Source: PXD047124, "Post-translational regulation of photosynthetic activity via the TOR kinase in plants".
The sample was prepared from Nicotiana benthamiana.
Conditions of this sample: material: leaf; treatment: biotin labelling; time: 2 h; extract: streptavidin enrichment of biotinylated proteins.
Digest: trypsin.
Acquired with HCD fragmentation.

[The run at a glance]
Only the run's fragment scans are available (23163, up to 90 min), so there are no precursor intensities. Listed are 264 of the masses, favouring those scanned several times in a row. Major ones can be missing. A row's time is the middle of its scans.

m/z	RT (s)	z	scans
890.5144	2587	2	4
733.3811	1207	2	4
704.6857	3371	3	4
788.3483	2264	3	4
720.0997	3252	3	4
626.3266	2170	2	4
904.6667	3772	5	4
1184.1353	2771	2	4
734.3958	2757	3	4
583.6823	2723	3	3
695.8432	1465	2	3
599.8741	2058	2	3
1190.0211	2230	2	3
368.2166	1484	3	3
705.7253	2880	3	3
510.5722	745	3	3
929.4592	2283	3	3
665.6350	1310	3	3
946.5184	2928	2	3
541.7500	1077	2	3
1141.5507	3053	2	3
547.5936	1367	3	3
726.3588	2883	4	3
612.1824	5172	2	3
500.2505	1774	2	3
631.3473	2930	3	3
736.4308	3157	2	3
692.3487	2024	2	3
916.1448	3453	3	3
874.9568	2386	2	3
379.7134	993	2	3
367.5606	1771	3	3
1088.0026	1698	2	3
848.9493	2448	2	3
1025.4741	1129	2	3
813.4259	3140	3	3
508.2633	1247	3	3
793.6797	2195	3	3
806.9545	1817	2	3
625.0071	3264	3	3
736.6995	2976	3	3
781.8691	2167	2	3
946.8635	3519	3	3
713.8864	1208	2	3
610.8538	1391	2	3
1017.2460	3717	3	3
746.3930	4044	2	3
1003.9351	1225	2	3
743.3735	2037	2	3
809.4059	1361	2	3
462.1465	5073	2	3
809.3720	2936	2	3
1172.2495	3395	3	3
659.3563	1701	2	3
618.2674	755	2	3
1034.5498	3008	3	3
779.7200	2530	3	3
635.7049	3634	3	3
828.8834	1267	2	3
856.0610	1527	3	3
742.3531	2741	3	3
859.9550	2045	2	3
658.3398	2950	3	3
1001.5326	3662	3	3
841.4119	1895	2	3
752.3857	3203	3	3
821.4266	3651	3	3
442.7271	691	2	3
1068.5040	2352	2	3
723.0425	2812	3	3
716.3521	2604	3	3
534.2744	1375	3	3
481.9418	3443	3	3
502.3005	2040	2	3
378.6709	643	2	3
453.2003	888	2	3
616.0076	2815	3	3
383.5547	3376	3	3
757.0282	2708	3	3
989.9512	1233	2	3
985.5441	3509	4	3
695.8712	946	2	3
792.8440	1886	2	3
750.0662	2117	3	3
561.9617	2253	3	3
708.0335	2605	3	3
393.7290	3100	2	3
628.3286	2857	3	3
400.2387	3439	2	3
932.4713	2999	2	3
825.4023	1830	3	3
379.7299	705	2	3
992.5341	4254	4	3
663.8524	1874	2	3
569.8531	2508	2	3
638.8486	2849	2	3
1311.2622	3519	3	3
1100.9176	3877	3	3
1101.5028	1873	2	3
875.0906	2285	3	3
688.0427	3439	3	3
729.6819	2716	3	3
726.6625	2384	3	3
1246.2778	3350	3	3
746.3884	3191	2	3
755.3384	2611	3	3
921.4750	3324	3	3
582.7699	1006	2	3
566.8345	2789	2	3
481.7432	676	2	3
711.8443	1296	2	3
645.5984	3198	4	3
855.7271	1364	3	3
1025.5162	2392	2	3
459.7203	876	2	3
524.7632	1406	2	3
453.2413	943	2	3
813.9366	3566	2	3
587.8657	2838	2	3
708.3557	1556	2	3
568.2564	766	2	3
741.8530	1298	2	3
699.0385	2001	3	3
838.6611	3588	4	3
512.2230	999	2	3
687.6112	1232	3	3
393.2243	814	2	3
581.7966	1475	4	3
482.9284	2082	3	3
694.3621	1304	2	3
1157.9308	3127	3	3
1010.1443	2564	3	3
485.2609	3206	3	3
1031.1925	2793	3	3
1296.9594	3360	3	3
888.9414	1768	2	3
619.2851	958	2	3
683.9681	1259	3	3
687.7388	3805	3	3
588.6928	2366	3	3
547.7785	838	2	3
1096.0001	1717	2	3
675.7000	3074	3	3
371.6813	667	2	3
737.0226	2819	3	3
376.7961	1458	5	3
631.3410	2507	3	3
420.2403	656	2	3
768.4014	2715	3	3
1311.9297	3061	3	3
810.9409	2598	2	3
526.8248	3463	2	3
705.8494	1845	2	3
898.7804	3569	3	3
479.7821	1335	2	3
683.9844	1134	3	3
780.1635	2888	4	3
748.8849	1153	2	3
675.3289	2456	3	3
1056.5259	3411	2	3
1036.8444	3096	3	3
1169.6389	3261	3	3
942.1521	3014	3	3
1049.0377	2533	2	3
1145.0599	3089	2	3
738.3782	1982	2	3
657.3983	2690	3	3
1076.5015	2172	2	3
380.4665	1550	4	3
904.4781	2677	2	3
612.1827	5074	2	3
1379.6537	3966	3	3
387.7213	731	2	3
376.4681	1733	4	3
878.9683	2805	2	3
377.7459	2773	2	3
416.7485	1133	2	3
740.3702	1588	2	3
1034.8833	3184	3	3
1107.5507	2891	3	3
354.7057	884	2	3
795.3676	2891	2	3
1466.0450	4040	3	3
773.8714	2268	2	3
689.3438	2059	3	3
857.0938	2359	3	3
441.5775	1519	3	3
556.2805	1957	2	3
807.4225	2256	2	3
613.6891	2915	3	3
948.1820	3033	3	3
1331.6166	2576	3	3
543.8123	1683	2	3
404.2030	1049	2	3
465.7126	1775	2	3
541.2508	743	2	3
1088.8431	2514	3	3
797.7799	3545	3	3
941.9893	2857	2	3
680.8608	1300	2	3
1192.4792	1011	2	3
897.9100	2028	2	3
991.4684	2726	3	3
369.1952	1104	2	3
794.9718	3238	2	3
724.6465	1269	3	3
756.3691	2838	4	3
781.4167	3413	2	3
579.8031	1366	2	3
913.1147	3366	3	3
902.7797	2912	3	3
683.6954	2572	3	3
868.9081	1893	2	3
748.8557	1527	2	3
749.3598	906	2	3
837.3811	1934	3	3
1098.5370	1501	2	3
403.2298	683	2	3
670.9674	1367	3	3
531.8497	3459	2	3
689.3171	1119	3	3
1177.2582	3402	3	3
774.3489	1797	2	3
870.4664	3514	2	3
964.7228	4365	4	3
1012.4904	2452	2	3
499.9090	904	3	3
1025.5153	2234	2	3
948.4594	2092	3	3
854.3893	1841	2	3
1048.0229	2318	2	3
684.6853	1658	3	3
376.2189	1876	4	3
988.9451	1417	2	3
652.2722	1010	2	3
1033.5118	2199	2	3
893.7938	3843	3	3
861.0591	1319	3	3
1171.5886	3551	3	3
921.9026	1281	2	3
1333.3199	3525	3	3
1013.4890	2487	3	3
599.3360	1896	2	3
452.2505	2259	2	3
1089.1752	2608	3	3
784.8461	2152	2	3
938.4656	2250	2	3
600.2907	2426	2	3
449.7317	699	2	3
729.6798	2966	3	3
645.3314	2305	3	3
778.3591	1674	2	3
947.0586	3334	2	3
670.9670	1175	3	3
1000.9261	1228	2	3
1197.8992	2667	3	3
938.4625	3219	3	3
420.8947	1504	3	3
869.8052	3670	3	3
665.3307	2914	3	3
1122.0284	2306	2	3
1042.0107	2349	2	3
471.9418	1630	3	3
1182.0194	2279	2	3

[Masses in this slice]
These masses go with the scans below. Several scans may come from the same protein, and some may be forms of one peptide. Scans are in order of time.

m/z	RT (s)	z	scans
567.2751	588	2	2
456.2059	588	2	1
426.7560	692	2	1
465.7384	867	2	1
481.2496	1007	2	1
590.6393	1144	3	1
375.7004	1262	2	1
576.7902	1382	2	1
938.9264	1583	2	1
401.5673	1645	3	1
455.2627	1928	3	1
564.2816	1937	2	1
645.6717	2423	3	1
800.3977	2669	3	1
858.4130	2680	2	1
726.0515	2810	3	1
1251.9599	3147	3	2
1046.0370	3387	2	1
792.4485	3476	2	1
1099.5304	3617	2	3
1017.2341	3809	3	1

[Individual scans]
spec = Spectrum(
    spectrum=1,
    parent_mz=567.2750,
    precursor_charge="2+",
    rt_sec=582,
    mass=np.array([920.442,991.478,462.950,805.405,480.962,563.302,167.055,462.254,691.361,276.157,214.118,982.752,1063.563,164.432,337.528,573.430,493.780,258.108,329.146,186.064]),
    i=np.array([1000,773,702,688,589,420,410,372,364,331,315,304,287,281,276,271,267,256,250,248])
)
Ion assignments: 276.16 y2 | 462.25 y4 | 563.30 y5 | 691.36 y6 | 805.41 y7 | 920.44 y8 | 991.48 y9 | 214.12 b3 | 329.15 b4 | 258.11 internal-AAD
Plausible peptides:
1. AAADNQTSVEK - near certain

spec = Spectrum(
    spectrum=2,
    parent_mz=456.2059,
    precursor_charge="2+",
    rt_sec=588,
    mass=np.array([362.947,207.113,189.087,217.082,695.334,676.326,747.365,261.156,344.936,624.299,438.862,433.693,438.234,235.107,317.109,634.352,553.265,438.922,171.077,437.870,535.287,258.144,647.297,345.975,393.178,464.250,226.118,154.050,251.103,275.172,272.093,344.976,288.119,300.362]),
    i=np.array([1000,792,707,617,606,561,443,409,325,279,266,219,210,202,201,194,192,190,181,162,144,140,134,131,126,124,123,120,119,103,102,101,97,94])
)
Ion assignments: 275.17 y2 | 438.23 y3 | 553.27 y4 | 624.30 y5 | 695.33 y6 | 217.08 b2 | 288.12 b3 | 258.14 y2-NH3 | 189.09 a2
Plausible peptides:
1. SEAADYQK - very likely

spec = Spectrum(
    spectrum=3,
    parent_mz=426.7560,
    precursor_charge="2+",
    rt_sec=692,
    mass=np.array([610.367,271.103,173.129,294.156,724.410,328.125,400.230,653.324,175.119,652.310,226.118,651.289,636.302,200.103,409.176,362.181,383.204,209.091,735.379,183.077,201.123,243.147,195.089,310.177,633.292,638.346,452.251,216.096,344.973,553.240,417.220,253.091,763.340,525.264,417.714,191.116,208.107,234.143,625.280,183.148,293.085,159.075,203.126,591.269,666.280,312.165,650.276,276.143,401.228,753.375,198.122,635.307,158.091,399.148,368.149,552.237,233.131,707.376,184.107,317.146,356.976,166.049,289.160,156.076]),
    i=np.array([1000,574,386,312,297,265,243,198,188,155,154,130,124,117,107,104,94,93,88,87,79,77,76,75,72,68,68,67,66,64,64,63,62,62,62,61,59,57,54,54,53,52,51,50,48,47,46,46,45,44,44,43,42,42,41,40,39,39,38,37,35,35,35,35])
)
Ion assignments: 175.12 y1 | 400.23 y3 | 610.37 y5 | 724.41 y6 | 243.15 b2 | 158.09 y1-NH3 | 383.20 y3-NH3 | 707.38 y6-NH3 | 226.12 b2-NH3
Plausible peptides:
1. KNPIPQR - very likely

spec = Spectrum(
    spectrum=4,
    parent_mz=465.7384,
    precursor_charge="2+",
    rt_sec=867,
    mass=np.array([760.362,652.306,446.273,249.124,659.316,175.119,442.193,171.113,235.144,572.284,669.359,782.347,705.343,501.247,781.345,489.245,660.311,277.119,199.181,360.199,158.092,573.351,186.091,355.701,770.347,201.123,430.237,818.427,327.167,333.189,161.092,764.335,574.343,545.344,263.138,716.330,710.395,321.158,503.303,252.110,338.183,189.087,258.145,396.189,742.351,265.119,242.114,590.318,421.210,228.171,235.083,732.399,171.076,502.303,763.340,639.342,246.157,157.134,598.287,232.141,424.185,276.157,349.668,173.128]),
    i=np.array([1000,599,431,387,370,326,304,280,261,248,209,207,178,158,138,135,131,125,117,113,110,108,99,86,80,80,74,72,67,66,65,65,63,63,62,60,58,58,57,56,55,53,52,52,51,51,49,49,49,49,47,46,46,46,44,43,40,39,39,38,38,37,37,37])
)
Ion assignments: 175.12 y1 | 338.18 y2 | 501.25 y3 | 572.28 y4 | 659.32 y5 | 760.36 y6 | 171.11 b2 | 158.09 y1-NH3 | 321.16 y2-NH3 | 742.35 y6-H2O | 421.21 y7-H2O++
Plausible peptides:
1. AVTSAYYR - near certain
Further peaks fit a co-eluting peptide: FEYENAR (2+), giving 246.16 y2 | 277.12 b2 | 360.20 y3 | 489.25 y4 | 652.31 y5 | 781.35 y6

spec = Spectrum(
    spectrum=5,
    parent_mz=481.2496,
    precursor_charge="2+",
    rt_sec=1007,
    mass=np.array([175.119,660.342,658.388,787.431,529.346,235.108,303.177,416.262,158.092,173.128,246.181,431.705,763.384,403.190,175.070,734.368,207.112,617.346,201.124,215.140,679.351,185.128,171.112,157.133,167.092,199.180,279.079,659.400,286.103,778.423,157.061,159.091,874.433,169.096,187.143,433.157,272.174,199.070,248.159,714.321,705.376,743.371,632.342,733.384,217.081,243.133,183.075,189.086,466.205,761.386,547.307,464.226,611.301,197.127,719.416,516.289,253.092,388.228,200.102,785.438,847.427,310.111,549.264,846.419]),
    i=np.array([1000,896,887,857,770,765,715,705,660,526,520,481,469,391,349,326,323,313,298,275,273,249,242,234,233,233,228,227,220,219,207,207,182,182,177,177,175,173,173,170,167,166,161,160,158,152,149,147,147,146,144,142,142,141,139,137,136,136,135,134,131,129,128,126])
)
Ion assignments: 175.12 y1 | 303.18 y3 | 416.26 y4 | 529.35 y5 | 658.39 y6 | 787.43 y7 | 175.07 b2 | 433.16 b4 | 158.09 y1-NH3 | 157.06 b2-H2O | 286.10 b3-H2O
Plausible peptides:
1. SSEELLGAR - near certain

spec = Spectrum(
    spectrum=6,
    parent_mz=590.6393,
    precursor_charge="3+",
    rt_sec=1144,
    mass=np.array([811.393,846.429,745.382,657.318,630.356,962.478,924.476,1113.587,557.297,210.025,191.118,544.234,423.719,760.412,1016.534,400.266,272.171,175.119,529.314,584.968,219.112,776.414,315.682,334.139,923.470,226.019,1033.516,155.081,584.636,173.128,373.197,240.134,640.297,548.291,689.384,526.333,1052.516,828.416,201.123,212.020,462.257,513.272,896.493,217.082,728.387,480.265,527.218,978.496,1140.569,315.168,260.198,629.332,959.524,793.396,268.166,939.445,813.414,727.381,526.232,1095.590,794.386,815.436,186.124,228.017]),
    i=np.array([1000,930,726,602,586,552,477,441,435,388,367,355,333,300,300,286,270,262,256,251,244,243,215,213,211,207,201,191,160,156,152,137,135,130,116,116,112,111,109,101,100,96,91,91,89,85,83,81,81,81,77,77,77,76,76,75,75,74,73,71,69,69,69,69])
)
Ion assignments: 175.12 y1 | 272.17 y2 | 400.27 y3 | 529.31 y4 | 630.36 y5 | 315.68 y5++ | 745.38 y6 | 373.20 y6++ | 846.43 y7 | 423.72 y7++ | 959.52 y8 | 480.27 y8++ | 1016.53 y9 | 1113.59 y10 | 557.30 y10++ | 186.12 b2 | 315.17 b3 | 544.23 b5 | 657.32 b6 | 811.39 b8 | 924.48 b9 | 513.27 b10++ | 727.38 y6-H2O | 828.42 y7-H2O | 1095.59 y10-H2O | 548.29 y10-H2O++ | 526.23 b5-H2O | 640.30 b6-NH3 | 584.64 parent-H2O+++ | 584.97 parent-NH3+++ | 155.08 internal-PG | 217.08 internal-TD | 268.17 internal-LPG
Plausible peptides:
1. KGENDLPGLTDTEKPR - near certain
Further peaks fit a co-eluting peptide: FADASVQSDIK (2+), giving 219.11 b2 | 260.20 y2 | 334.14 b3 | 462.26 y4 | 689.38 y6 | 776.41 y7 | 962.48 y9 | 1033.52 y10

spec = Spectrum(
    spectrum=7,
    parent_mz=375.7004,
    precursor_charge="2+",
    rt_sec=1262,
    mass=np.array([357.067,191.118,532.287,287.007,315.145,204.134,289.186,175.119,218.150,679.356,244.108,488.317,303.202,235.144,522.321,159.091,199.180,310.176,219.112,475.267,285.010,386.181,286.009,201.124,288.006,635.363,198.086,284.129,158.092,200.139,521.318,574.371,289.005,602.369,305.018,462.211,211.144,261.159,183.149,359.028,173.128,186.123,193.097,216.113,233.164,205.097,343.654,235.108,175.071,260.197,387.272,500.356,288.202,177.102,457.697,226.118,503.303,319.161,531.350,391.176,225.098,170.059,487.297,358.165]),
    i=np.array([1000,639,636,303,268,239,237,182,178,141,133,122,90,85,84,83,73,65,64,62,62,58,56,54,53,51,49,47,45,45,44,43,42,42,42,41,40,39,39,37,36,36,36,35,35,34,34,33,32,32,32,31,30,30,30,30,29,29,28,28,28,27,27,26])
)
Ion assignments: 218.15 y2 | 289.19 y3 | 475.27 y4 | 532.29 y5 | 679.36 y6 | 219.11 b2 | 462.21 b4 | 200.14 y2-H2O | 201.12 y2-NH3 | 191.12 a2 | 315.15 internal-GWA | 386.18 internal-GWAA | 391.18 internal-FGW | 159.09 Imm-W
Plausible peptides:
1. AFGWAAK - near certain

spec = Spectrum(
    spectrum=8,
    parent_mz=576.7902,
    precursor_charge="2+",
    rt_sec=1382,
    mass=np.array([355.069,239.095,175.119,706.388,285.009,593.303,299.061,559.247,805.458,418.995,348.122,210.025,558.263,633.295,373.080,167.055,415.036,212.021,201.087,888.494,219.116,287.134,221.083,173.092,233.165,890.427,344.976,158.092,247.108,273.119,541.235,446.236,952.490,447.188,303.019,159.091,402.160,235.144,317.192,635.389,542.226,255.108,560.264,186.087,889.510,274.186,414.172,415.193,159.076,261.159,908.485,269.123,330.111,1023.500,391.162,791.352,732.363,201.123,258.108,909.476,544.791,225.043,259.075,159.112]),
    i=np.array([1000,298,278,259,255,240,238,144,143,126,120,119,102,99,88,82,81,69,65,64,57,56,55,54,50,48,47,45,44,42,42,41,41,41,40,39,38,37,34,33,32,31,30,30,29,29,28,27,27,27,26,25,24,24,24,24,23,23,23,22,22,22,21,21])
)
Ion assignments: 175.12 y1 | 317.19 y3 | 446.24 y4 | 593.30 y5 | 706.39 y6 | 805.46 y7 | 952.49 y8 | 201.09 b2 | 348.12 b3 | 447.19 b4 | 158.09 y1-NH3 | 888.49 y8-CH4SO | 330.11 b3-H2O | 173.09 a2 | 544.79 parent-CH4SO++
Plausible peptides:
1. AEM[+15.9949]VIFEAAR - near certain

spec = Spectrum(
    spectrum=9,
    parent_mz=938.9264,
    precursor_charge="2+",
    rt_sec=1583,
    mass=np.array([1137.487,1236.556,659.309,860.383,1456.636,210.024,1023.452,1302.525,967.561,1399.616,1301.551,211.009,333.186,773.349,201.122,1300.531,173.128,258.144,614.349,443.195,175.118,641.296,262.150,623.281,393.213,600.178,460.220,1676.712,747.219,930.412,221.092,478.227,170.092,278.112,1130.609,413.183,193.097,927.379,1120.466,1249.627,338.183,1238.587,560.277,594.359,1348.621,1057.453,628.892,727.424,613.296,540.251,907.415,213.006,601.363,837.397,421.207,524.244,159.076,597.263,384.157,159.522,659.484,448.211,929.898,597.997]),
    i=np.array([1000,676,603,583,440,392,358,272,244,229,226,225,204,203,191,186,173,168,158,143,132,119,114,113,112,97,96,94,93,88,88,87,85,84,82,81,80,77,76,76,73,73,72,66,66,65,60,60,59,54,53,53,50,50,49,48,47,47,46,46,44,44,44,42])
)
Ion assignments: 175.12 y1 | 262.15 y2 | 333.19 y3 | 448.21 y4 | 659.31 y6 | 773.35 y7 | 860.38 y8 | 1023.45 y9 | 1137.49 y10 | 1236.56 y11 | 1399.62 y12 | 1456.64 y13 | 1676.71 y15 | 201.12 b2 | 258.14 b3 | 421.21 b4 | 478.23 b5 | 641.30 b6 | 1120.47 y10-NH3 | 460.22 b5-H2O | 623.28 b6-H2O | 173.13 a2 | 393.21 a4 | 613.30 a6 | 930.41 parent-NH3++ | 159.08 internal-AS | 193.10 internal-GY-CO | 221.09 internal-GY | 278.11 internal-NY | 384.16 internal-YGY
Plausible peptides:
1. SLGYGYVNYSNPNDASR - near certain

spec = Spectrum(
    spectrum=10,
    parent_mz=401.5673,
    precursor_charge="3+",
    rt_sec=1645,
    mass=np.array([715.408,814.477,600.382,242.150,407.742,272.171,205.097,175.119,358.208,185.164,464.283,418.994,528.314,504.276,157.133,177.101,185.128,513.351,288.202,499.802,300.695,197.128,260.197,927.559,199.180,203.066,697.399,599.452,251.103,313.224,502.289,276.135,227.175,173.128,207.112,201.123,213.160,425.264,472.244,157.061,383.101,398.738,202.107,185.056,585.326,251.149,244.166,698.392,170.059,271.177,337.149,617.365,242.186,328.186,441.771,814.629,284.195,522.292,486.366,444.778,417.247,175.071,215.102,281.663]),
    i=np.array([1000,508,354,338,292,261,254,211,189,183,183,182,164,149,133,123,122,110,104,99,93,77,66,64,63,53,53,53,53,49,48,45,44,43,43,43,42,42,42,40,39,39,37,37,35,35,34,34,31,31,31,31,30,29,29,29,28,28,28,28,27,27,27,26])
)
Ion assignments: 175.12 y1 | 272.17 y2 | 513.35 y4 | 600.38 y5 | 300.70 y5++ | 715.41 y6 | 358.21 y6++ | 814.48 y7 | 407.74 y7++ | 927.56 y8 | 464.28 y8++ | 499.80 y9++ | 528.31 y10++ | 205.10 b2 | 276.14 b3 | 697.40 y6-H2O | 398.74 y7-H2O++ | 177.10 a2 | 157.13 internal-AL-CO | 173.13 internal-SL-CO | 175.07 internal-DS-CO | 185.06 internal-DS-H2O | 185.13 internal-AL | 185.16 internal-LV-CO | 201.12 internal-SL | 203.07 internal-DS | 213.16 internal-LV | 215.10 internal-VD | 242.15 internal-GAL | 242.19 internal-LK | 284.20 internal-ALV | 328.19 internal-LVD
Plausible peptides:
1. FGALVDSLKPR - near certain

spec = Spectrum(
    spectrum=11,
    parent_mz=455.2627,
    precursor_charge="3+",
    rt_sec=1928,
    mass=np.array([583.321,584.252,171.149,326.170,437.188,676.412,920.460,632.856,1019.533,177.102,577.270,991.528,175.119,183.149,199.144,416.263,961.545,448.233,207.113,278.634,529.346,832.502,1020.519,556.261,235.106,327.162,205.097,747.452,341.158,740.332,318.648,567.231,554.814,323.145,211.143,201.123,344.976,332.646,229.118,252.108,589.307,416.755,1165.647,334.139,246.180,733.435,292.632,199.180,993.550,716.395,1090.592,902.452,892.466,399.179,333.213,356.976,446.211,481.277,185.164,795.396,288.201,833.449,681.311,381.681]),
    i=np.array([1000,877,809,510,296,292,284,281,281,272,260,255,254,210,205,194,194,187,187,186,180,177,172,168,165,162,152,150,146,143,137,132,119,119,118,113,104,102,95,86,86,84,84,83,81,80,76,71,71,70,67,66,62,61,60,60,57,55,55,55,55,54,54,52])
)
Ion assignments: 246.18 y2 | 333.21 y3 | 733.44 y6 | 832.50 y7 | 416.76 y7++ | 961.55 y8 | 481.28 y8++ | 554.81 y9++ | 583.32 y10++ | 632.86 y11++ | 199.14 b2 | 171.15 a2 | 334.14 internal-GFE
Plausible peptides:
1. VVGFEVRPFSVK - near certain

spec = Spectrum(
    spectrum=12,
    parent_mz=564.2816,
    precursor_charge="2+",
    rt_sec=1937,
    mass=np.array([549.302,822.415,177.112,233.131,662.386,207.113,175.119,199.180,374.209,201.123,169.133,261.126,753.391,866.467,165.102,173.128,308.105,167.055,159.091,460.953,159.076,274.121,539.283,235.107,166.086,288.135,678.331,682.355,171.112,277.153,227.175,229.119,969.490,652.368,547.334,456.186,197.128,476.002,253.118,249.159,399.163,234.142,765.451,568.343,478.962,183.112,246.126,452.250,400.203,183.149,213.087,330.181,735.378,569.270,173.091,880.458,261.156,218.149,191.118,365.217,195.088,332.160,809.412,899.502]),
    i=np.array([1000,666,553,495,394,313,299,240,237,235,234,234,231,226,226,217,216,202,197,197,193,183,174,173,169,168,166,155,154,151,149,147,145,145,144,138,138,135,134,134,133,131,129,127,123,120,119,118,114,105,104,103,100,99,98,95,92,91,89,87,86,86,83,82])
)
Ion assignments: 218.15 y2 | 365.22 y3 | 452.25 y4 | 549.30 y5 | 662.39 y6 | 822.42 y7 | 969.49 y8 | 159.08 b2 | 201.12 y2-NH3 | 288.14 b3-H2O | 332.16 internal-PSF
Plausible peptides:
1. ASFC[+57.0215]LPSFAK - near certain

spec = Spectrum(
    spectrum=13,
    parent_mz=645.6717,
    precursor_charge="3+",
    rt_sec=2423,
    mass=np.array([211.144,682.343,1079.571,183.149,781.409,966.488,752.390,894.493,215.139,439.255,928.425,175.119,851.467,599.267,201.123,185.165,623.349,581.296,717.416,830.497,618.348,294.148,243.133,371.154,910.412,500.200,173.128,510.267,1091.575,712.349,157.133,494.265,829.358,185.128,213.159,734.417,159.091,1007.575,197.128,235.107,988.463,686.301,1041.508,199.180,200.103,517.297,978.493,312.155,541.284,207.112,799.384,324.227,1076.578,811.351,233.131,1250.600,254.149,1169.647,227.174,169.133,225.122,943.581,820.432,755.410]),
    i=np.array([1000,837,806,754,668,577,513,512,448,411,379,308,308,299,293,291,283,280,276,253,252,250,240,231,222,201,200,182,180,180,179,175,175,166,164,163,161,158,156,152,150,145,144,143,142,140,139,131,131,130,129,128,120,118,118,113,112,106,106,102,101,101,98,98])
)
Ion assignments: 294.15 y2 | 494.27 y4 | 581.30 y5 | 682.34 y6 | 781.41 y7 | 894.49 y8 | 1007.58 y9 | 618.35 y11++ | 243.13 b2 | 829.36 b8 | 928.43 b9 | 1041.51 b10 | 517.30 y5-CH4SO | 717.42 y7-CH4SO | 830.50 y8-CH4SO | 943.58 y9-CH4SO | 225.12 b2-H2O | 312.16 b3-H2O | 811.35 b8-H2O | 910.41 b9-H2O | 215.14 a2 | 371.15 internal-PSAD | 500.20 internal-PSADE | 599.27 internal-PSADEV
Plausible peptides:
1. ELSPSADEVIIVTSSLM[+15.9949]K - near certain

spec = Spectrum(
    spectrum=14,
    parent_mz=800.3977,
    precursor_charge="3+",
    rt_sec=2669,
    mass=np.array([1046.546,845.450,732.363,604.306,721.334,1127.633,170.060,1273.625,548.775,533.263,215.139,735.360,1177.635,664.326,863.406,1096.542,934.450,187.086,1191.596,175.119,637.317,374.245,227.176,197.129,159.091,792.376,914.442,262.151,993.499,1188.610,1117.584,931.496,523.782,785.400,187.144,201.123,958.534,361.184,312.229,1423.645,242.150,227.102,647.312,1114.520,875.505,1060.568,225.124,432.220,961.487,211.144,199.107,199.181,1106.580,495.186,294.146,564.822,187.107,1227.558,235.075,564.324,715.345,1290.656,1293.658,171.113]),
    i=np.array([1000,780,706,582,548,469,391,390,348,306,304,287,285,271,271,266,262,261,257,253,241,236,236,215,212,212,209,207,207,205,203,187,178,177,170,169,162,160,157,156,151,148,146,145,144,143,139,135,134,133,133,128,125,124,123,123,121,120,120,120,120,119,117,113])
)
Ion assignments: 175.12 y1 | 361.18 y3 | 432.22 y4 | 533.26 y5 | 604.31 y6 | 732.36 y7 | 845.45 y8 | 958.53 y9 | 215.14 b2 | 647.31 b6 | 294.15 y6-NH3++ | 715.35 y7-NH3 | 197.13 b2-H2O | 1423.65 b13-H2O | 187.14 a2
Plausible peptides:
1. LTDGPYTSYDLNTLLQATAGER - very likely
Further peaks fit a co-eluting peptide: WTVQQAAELSVAAPTIASSLDSR (3+), giving 262.15 y2 | 664.33 y6 | 735.36 y7 | 785.40 b7 | 914.44 b8 | 1046.55 y10 | 1117.58 y11

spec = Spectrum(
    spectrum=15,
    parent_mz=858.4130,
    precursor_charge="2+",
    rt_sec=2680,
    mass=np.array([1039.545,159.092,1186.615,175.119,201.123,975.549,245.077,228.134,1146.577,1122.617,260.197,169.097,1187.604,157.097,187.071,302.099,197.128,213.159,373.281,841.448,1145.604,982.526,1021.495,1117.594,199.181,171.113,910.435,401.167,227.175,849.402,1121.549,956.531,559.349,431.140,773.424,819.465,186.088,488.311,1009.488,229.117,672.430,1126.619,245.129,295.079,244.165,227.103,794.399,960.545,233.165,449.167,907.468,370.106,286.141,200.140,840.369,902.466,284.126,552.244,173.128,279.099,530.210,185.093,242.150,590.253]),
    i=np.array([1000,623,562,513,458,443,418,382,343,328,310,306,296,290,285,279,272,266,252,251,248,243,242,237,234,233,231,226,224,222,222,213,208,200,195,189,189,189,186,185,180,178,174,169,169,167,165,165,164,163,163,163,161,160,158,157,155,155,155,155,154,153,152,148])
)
Ion assignments: 260.20 y2 | 373.28 y3 | 488.31 y4 | 559.35 y5 | 672.43 y6 | 819.47 y7 | 982.53 y8 | 1039.55 y9 | 1186.62 y10 | 157.10 b2 | 286.14 b3 | 401.17 b4 | 530.21 b5 | 975.55 y9-CH4SO | 1122.62 y10-CH4SO | 849.40 parent-H2O++ | 302.10 internal-GED | 431.14 internal-GEDE | 449.17 internal-DEFG
Plausible peptides:
1. VGEDEFGYM[+15.9949]LADILK - near certain

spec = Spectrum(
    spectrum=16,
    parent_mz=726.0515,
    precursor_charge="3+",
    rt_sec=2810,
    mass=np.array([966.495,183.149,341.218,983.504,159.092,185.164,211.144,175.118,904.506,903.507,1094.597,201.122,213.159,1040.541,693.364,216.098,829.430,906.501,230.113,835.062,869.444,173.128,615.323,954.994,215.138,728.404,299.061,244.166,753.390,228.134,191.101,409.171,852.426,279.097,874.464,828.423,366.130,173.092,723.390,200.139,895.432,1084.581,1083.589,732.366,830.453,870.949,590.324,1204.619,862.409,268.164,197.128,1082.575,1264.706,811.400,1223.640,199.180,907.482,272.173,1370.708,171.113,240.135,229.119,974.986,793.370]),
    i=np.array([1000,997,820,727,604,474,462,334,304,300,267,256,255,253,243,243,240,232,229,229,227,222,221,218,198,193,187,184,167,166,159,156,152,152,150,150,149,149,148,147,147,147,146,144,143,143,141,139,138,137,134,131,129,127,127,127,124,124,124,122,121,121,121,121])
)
Ion assignments: 175.12 y1 | 869.44 y7 | 966.50 y8 | 1094.60 y9 | 1223.64 y10 | 1370.71 y11 | 870.95 y14++ | 954.99 y16++ | 983.50 y17++ | 211.14 b2 | 268.16 b3 | 852.43 y7-NH3 | 974.99 y17-NH3++ | 183.15 a2
Plausible peptides:
1. PIGPAQELFEKPFFESIAR - near certain

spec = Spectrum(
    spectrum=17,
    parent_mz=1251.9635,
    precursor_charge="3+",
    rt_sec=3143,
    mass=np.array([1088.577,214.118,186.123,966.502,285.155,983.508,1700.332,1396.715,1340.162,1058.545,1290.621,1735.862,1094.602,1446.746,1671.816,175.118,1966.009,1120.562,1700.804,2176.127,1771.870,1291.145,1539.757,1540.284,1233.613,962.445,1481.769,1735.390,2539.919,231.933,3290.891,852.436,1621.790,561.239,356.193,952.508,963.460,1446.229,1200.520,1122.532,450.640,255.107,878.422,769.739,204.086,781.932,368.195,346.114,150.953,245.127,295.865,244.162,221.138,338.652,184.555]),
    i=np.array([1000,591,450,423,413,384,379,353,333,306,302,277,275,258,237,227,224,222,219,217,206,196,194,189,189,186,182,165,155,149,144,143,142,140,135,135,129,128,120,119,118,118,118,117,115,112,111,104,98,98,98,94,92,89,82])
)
Against scan 16, this peptide measures about 1577.74 Da heavier. Recurring here: scan 16's y1, y8, y9 and y17++.
Ion assignments: 175.12 y1 | 966.50 y8 | 1094.60 y9 | 1966.01 y17 | 983.51 y17++ | 2176.13 y19 | 1088.58 y19++ | 1290.62 y23++ | 1340.16 y24++ | 1396.72 y25++ | 1446.23 y26++ | 1481.77 y27++ | 1735.39 y32++ | 214.12 b2 | 285.16 b3 | 356.19 b4 | 962.45 b10 | 852.44 y7-NH3 | 1771.87 b18-NH3 | 186.12 a2 | 245.13 internal-PF
Plausible peptides:
1. NVAAGTYDAVIVDSSDPIGPAQELFEKPFFESIAR - very likely

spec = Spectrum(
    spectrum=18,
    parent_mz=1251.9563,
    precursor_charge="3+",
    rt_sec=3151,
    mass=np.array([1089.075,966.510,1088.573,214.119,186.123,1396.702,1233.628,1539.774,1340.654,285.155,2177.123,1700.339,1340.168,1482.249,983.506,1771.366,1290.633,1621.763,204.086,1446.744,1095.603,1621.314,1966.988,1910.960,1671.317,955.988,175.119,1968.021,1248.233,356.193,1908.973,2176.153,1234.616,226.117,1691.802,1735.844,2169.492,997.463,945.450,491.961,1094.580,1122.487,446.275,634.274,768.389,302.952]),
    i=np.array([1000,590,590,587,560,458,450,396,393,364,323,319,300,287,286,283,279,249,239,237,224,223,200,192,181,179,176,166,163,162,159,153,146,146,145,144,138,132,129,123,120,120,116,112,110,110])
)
Same precursor as scan 17 and at about the same time. Shared peaks include that scan's y8, y9, y17++, y19, y19++, y23++, y24++ and y25++.
Ion assignments: 175.12 y1 | 446.28 y4 | 966.51 y8 | 1094.58 y9 | 1908.97 y16 | 983.51 y17++ | 2176.15 y19 | 1088.57 y19++ | 1290.63 y23++ | 1340.17 y24++ | 1396.70 y25++ | 1671.32 y30++ | 214.12 b2 | 285.16 b3 | 356.19 b4 | 186.12 a2 | 226.12 internal-GPA | 1089.08 y19++ isotope
Plausible peptides:
1. NVAAGTYDAVIVDSSDPIGPAQELFEKPFFESIAR - very likely

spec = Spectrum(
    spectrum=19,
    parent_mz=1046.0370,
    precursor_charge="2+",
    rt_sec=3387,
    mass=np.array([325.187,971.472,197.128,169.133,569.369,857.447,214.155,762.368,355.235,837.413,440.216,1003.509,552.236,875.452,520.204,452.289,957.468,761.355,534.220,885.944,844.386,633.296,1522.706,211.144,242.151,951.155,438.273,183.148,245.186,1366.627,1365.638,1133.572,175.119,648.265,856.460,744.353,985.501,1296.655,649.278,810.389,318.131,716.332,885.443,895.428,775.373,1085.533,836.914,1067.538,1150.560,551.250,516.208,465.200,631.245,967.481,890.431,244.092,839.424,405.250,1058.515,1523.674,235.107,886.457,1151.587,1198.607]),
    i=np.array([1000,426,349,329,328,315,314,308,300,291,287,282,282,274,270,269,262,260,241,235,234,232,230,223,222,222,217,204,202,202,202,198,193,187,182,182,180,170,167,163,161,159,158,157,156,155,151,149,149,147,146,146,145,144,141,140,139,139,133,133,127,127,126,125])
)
Ion assignments: 245.19 y2 | 569.37 y5 | 318.13 b3 | 465.20 b4 | 552.24 b5 | 649.28 b6 | 762.37 b7 | 875.45 b8 | 1003.51 b9 | 1150.56 b10 | 1522.71 b13 | 355.24 y3-H2O | 1198.61 y10-H2O | 534.22 b5-H2O | 744.35 b7-H2O | 857.45 b8-H2O | 985.50 b9-H2O | 1133.57 b10-NH3 | 325.19 internal-PVQ | 438.27 internal-PVQI | 440.22 internal-QDPV | 452.29 internal-PILQ | 520.20 internal-FEQD
Plausible peptides:
1. TTDFSPILQFEQDPVQIL - near certain

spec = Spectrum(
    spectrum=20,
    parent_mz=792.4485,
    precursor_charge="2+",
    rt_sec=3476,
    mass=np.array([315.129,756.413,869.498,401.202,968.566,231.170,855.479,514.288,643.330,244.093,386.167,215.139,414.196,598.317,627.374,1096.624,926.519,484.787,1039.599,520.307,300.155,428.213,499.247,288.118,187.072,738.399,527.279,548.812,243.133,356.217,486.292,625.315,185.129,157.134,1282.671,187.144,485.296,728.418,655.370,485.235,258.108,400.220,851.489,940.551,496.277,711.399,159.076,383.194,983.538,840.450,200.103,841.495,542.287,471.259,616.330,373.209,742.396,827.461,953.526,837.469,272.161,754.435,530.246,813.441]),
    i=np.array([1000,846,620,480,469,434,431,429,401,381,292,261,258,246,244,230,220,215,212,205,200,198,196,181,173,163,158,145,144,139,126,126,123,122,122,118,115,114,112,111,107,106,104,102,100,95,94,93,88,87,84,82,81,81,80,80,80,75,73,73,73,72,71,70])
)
Ion assignments: 231.17 y2 | 616.33 y7 | 215.14 b2 | 272.16 b3 | 401.20 b4 | 514.29 b5 | 627.37 b6 | 756.41 b7 | 869.50 b8 | 968.57 b9 | 1039.60 b10 | 1096.62 b11 | 527.28 y6-H2O | 598.32 y7-H2O | 383.19 b4-H2O | 496.28 b5-H2O | 738.40 b7-H2O | 851.49 b8-H2O | 187.14 a2 | 373.21 a4 | 486.29 a5 | 728.42 a7 | 157.13 internal-AL-CO | 159.08 internal-TG | 185.13 internal-AL | 187.07 internal-GE | 200.10 internal-AGA | 243.13 internal-EI | 244.09 internal-GAD | 258.11 internal-ADA | 288.12 internal-TGE | 300.16 internal-GEI | 315.13 internal-AGAD | 356.22 internal-EIL
Plausible peptides:
1. ITGEILEIVAGADALV - near certain

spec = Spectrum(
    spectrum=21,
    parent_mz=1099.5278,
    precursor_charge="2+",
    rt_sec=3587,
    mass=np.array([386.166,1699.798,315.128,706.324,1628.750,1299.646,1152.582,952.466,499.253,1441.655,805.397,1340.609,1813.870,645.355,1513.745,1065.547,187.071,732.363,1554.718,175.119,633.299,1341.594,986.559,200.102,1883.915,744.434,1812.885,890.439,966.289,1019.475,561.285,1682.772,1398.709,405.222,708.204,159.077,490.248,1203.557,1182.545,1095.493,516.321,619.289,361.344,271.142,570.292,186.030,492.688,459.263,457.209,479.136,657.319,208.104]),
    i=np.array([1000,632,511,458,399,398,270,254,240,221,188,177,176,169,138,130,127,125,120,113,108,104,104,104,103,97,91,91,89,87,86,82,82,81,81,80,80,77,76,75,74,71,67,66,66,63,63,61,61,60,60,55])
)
Ion assignments: 490.25 y4 | 619.29 y5 | 706.32 y6 | 805.40 y7 | 952.47 y8 | 1065.55 y9 | 1152.58 y10 | 1299.65 y11 | 1398.71 y12 | 1513.75 y13 | 1628.75 y14 | 1699.80 y15 | 1812.89 y16 | 1883.92 y17 | 187.07 b2 | 315.13 b3 | 386.17 b4 | 499.25 b5 | 570.29 b6 | 1682.77 y15-NH3 | 159.08 a2 | 200.10 internal-AQ | 271.14 internal-AQA
Plausible peptides:
1. DAQAIADDVFSLFVSEEVDK - near certain

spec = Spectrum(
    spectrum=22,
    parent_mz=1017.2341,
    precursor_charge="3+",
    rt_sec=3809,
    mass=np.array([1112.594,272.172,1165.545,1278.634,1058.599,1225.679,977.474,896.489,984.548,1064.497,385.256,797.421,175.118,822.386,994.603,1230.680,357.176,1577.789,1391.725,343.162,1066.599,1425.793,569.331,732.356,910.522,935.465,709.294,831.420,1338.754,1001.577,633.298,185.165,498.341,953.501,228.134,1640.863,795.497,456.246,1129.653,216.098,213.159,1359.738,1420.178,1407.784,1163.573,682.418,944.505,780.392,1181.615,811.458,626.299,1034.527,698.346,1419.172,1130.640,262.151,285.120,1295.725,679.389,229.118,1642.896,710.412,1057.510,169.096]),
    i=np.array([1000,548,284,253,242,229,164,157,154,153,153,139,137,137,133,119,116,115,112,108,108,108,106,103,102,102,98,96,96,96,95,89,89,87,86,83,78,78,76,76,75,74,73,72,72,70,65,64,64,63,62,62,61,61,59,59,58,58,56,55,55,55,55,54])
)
Ion assignments: 175.12 y1 | 732.36 y6 | 831.42 y7 | 944.51 y8 | 1112.59 y10 | 1225.68 y11 | 1338.75 y12 | 1425.79 y13 | 229.12 b2 | 357.18 b3 | 456.25 b4 | 698.35 b6 | 797.42 b7 | 896.49 b8 | 953.50 b9 | 1181.62 b11 | 1407.78 b13 | 1230.68 y23-H2O++ | 780.39 b7-NH3 | 343.16 internal-DQV
Plausible peptides:
1. LDQVNQVVGIDLLSQSLLPAIVELAEDR as its M+2 isotope - very likely

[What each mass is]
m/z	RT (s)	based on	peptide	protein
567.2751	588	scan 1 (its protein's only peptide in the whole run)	AAADNQTSVEK	Probable methionine--tRNA ligase (A0A1U7WWZ6) (rests on one peptide)
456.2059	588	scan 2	SEAADYQK	a variant or close relative of 40S ribosomal protein S6 (A0A1U7WRW2)
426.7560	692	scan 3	KNPIPQR	cox2
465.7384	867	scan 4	AVTSAYYR	RAB11D (or a close relative)
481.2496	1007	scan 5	SSEELLGAR	Annexin D4-like (A0A1S3YGW3)
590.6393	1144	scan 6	KGENDLPGLTDTEKPR	40S ribosomal protein S6 (A0A1U7WRW2)
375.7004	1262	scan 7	AFGWAAK	Probable mannitol dehydrogenase (A0A1U7VSU3)
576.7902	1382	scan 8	AEM[+15.9949]VIFEAAR	Coatomer subunit gamma (A0A1U7YPW1)
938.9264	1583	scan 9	SLGYGYVNYSNPNDASR	Polyadenylate-binding protein (A0A1U7X937)
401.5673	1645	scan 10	FGALVDSLKPR	Coatomer subunit gamma (A0A1U7YPW1)
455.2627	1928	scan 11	VVGFEVRPFSVK	Transmembrane 9 superfamily member (A0A1U7VDB1)
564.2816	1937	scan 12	ASFC[+57.0215]LPSFAK	Spermidine synthase (O48660)
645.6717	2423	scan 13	ELSPSADEVIIVTSSLM[+15.9949]K	Coatomer subunit gamma (A0A1U7YPW1)
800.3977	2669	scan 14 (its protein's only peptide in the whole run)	LTDGPYTSYDLNTLLQATAGER	Uncharacterized protein At2g37660, chloroplastic (A0A1U7W6M6) (rests on one peptide)
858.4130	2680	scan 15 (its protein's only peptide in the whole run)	VGEDEFGYM[+15.9949]LADILK	fructokinase (A0A1U7WAR5) (rests on one peptide)
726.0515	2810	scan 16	PIGPAQELFEKPFFESIAR	Spermidine synthase (O48660)
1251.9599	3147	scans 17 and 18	NVAAGTYDAVIVDSSDPIGPAQELFEKPFFESIAR	Spermidine synthase (O48660)
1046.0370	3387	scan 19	TTDFSPILQFEQDPVQIL	ATPC
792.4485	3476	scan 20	ITGEILEIVAGADALV	ATPC
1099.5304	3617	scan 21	DAQAIADDVFSLFVSEEVDK	ATPC
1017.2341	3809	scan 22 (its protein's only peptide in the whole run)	LDQVNQVVGIDLLSQSLLPAIVELAEDR as its M+2 isotope	PP2Aa-2 (rests on one peptide)

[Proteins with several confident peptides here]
- Scans 2 and 6: 2 peptides of 40S ribosomal protein S6 (LOC104229156, A0A1U7WRW2, Nicotiana sylvestris) or of its close relatives.
- Scans 8, 10 and 13: 3 peptides of Coatomer subunit gamma (LOC104246704, A0A1U7YPW1, Nicotiana sylvestris). These scans cover residues 96-113, 267-276 and 502-512 of its 886 residues.
- Scans 12, 16, 17 and 18: 3 peptides of Spermidine synthase (O48660, Nicotiana sylvestris). These scans cover residues 167-201 and 297-306 of its 314 residues.
- Scans 19, 20 and 21: 3 peptides of ATP synthase gamma chain, chloroplastic (ATPC, P29790, Nicotiana tabacum). These scans cover residues 203-222, 288-305 and 362-377 of its 377 residues.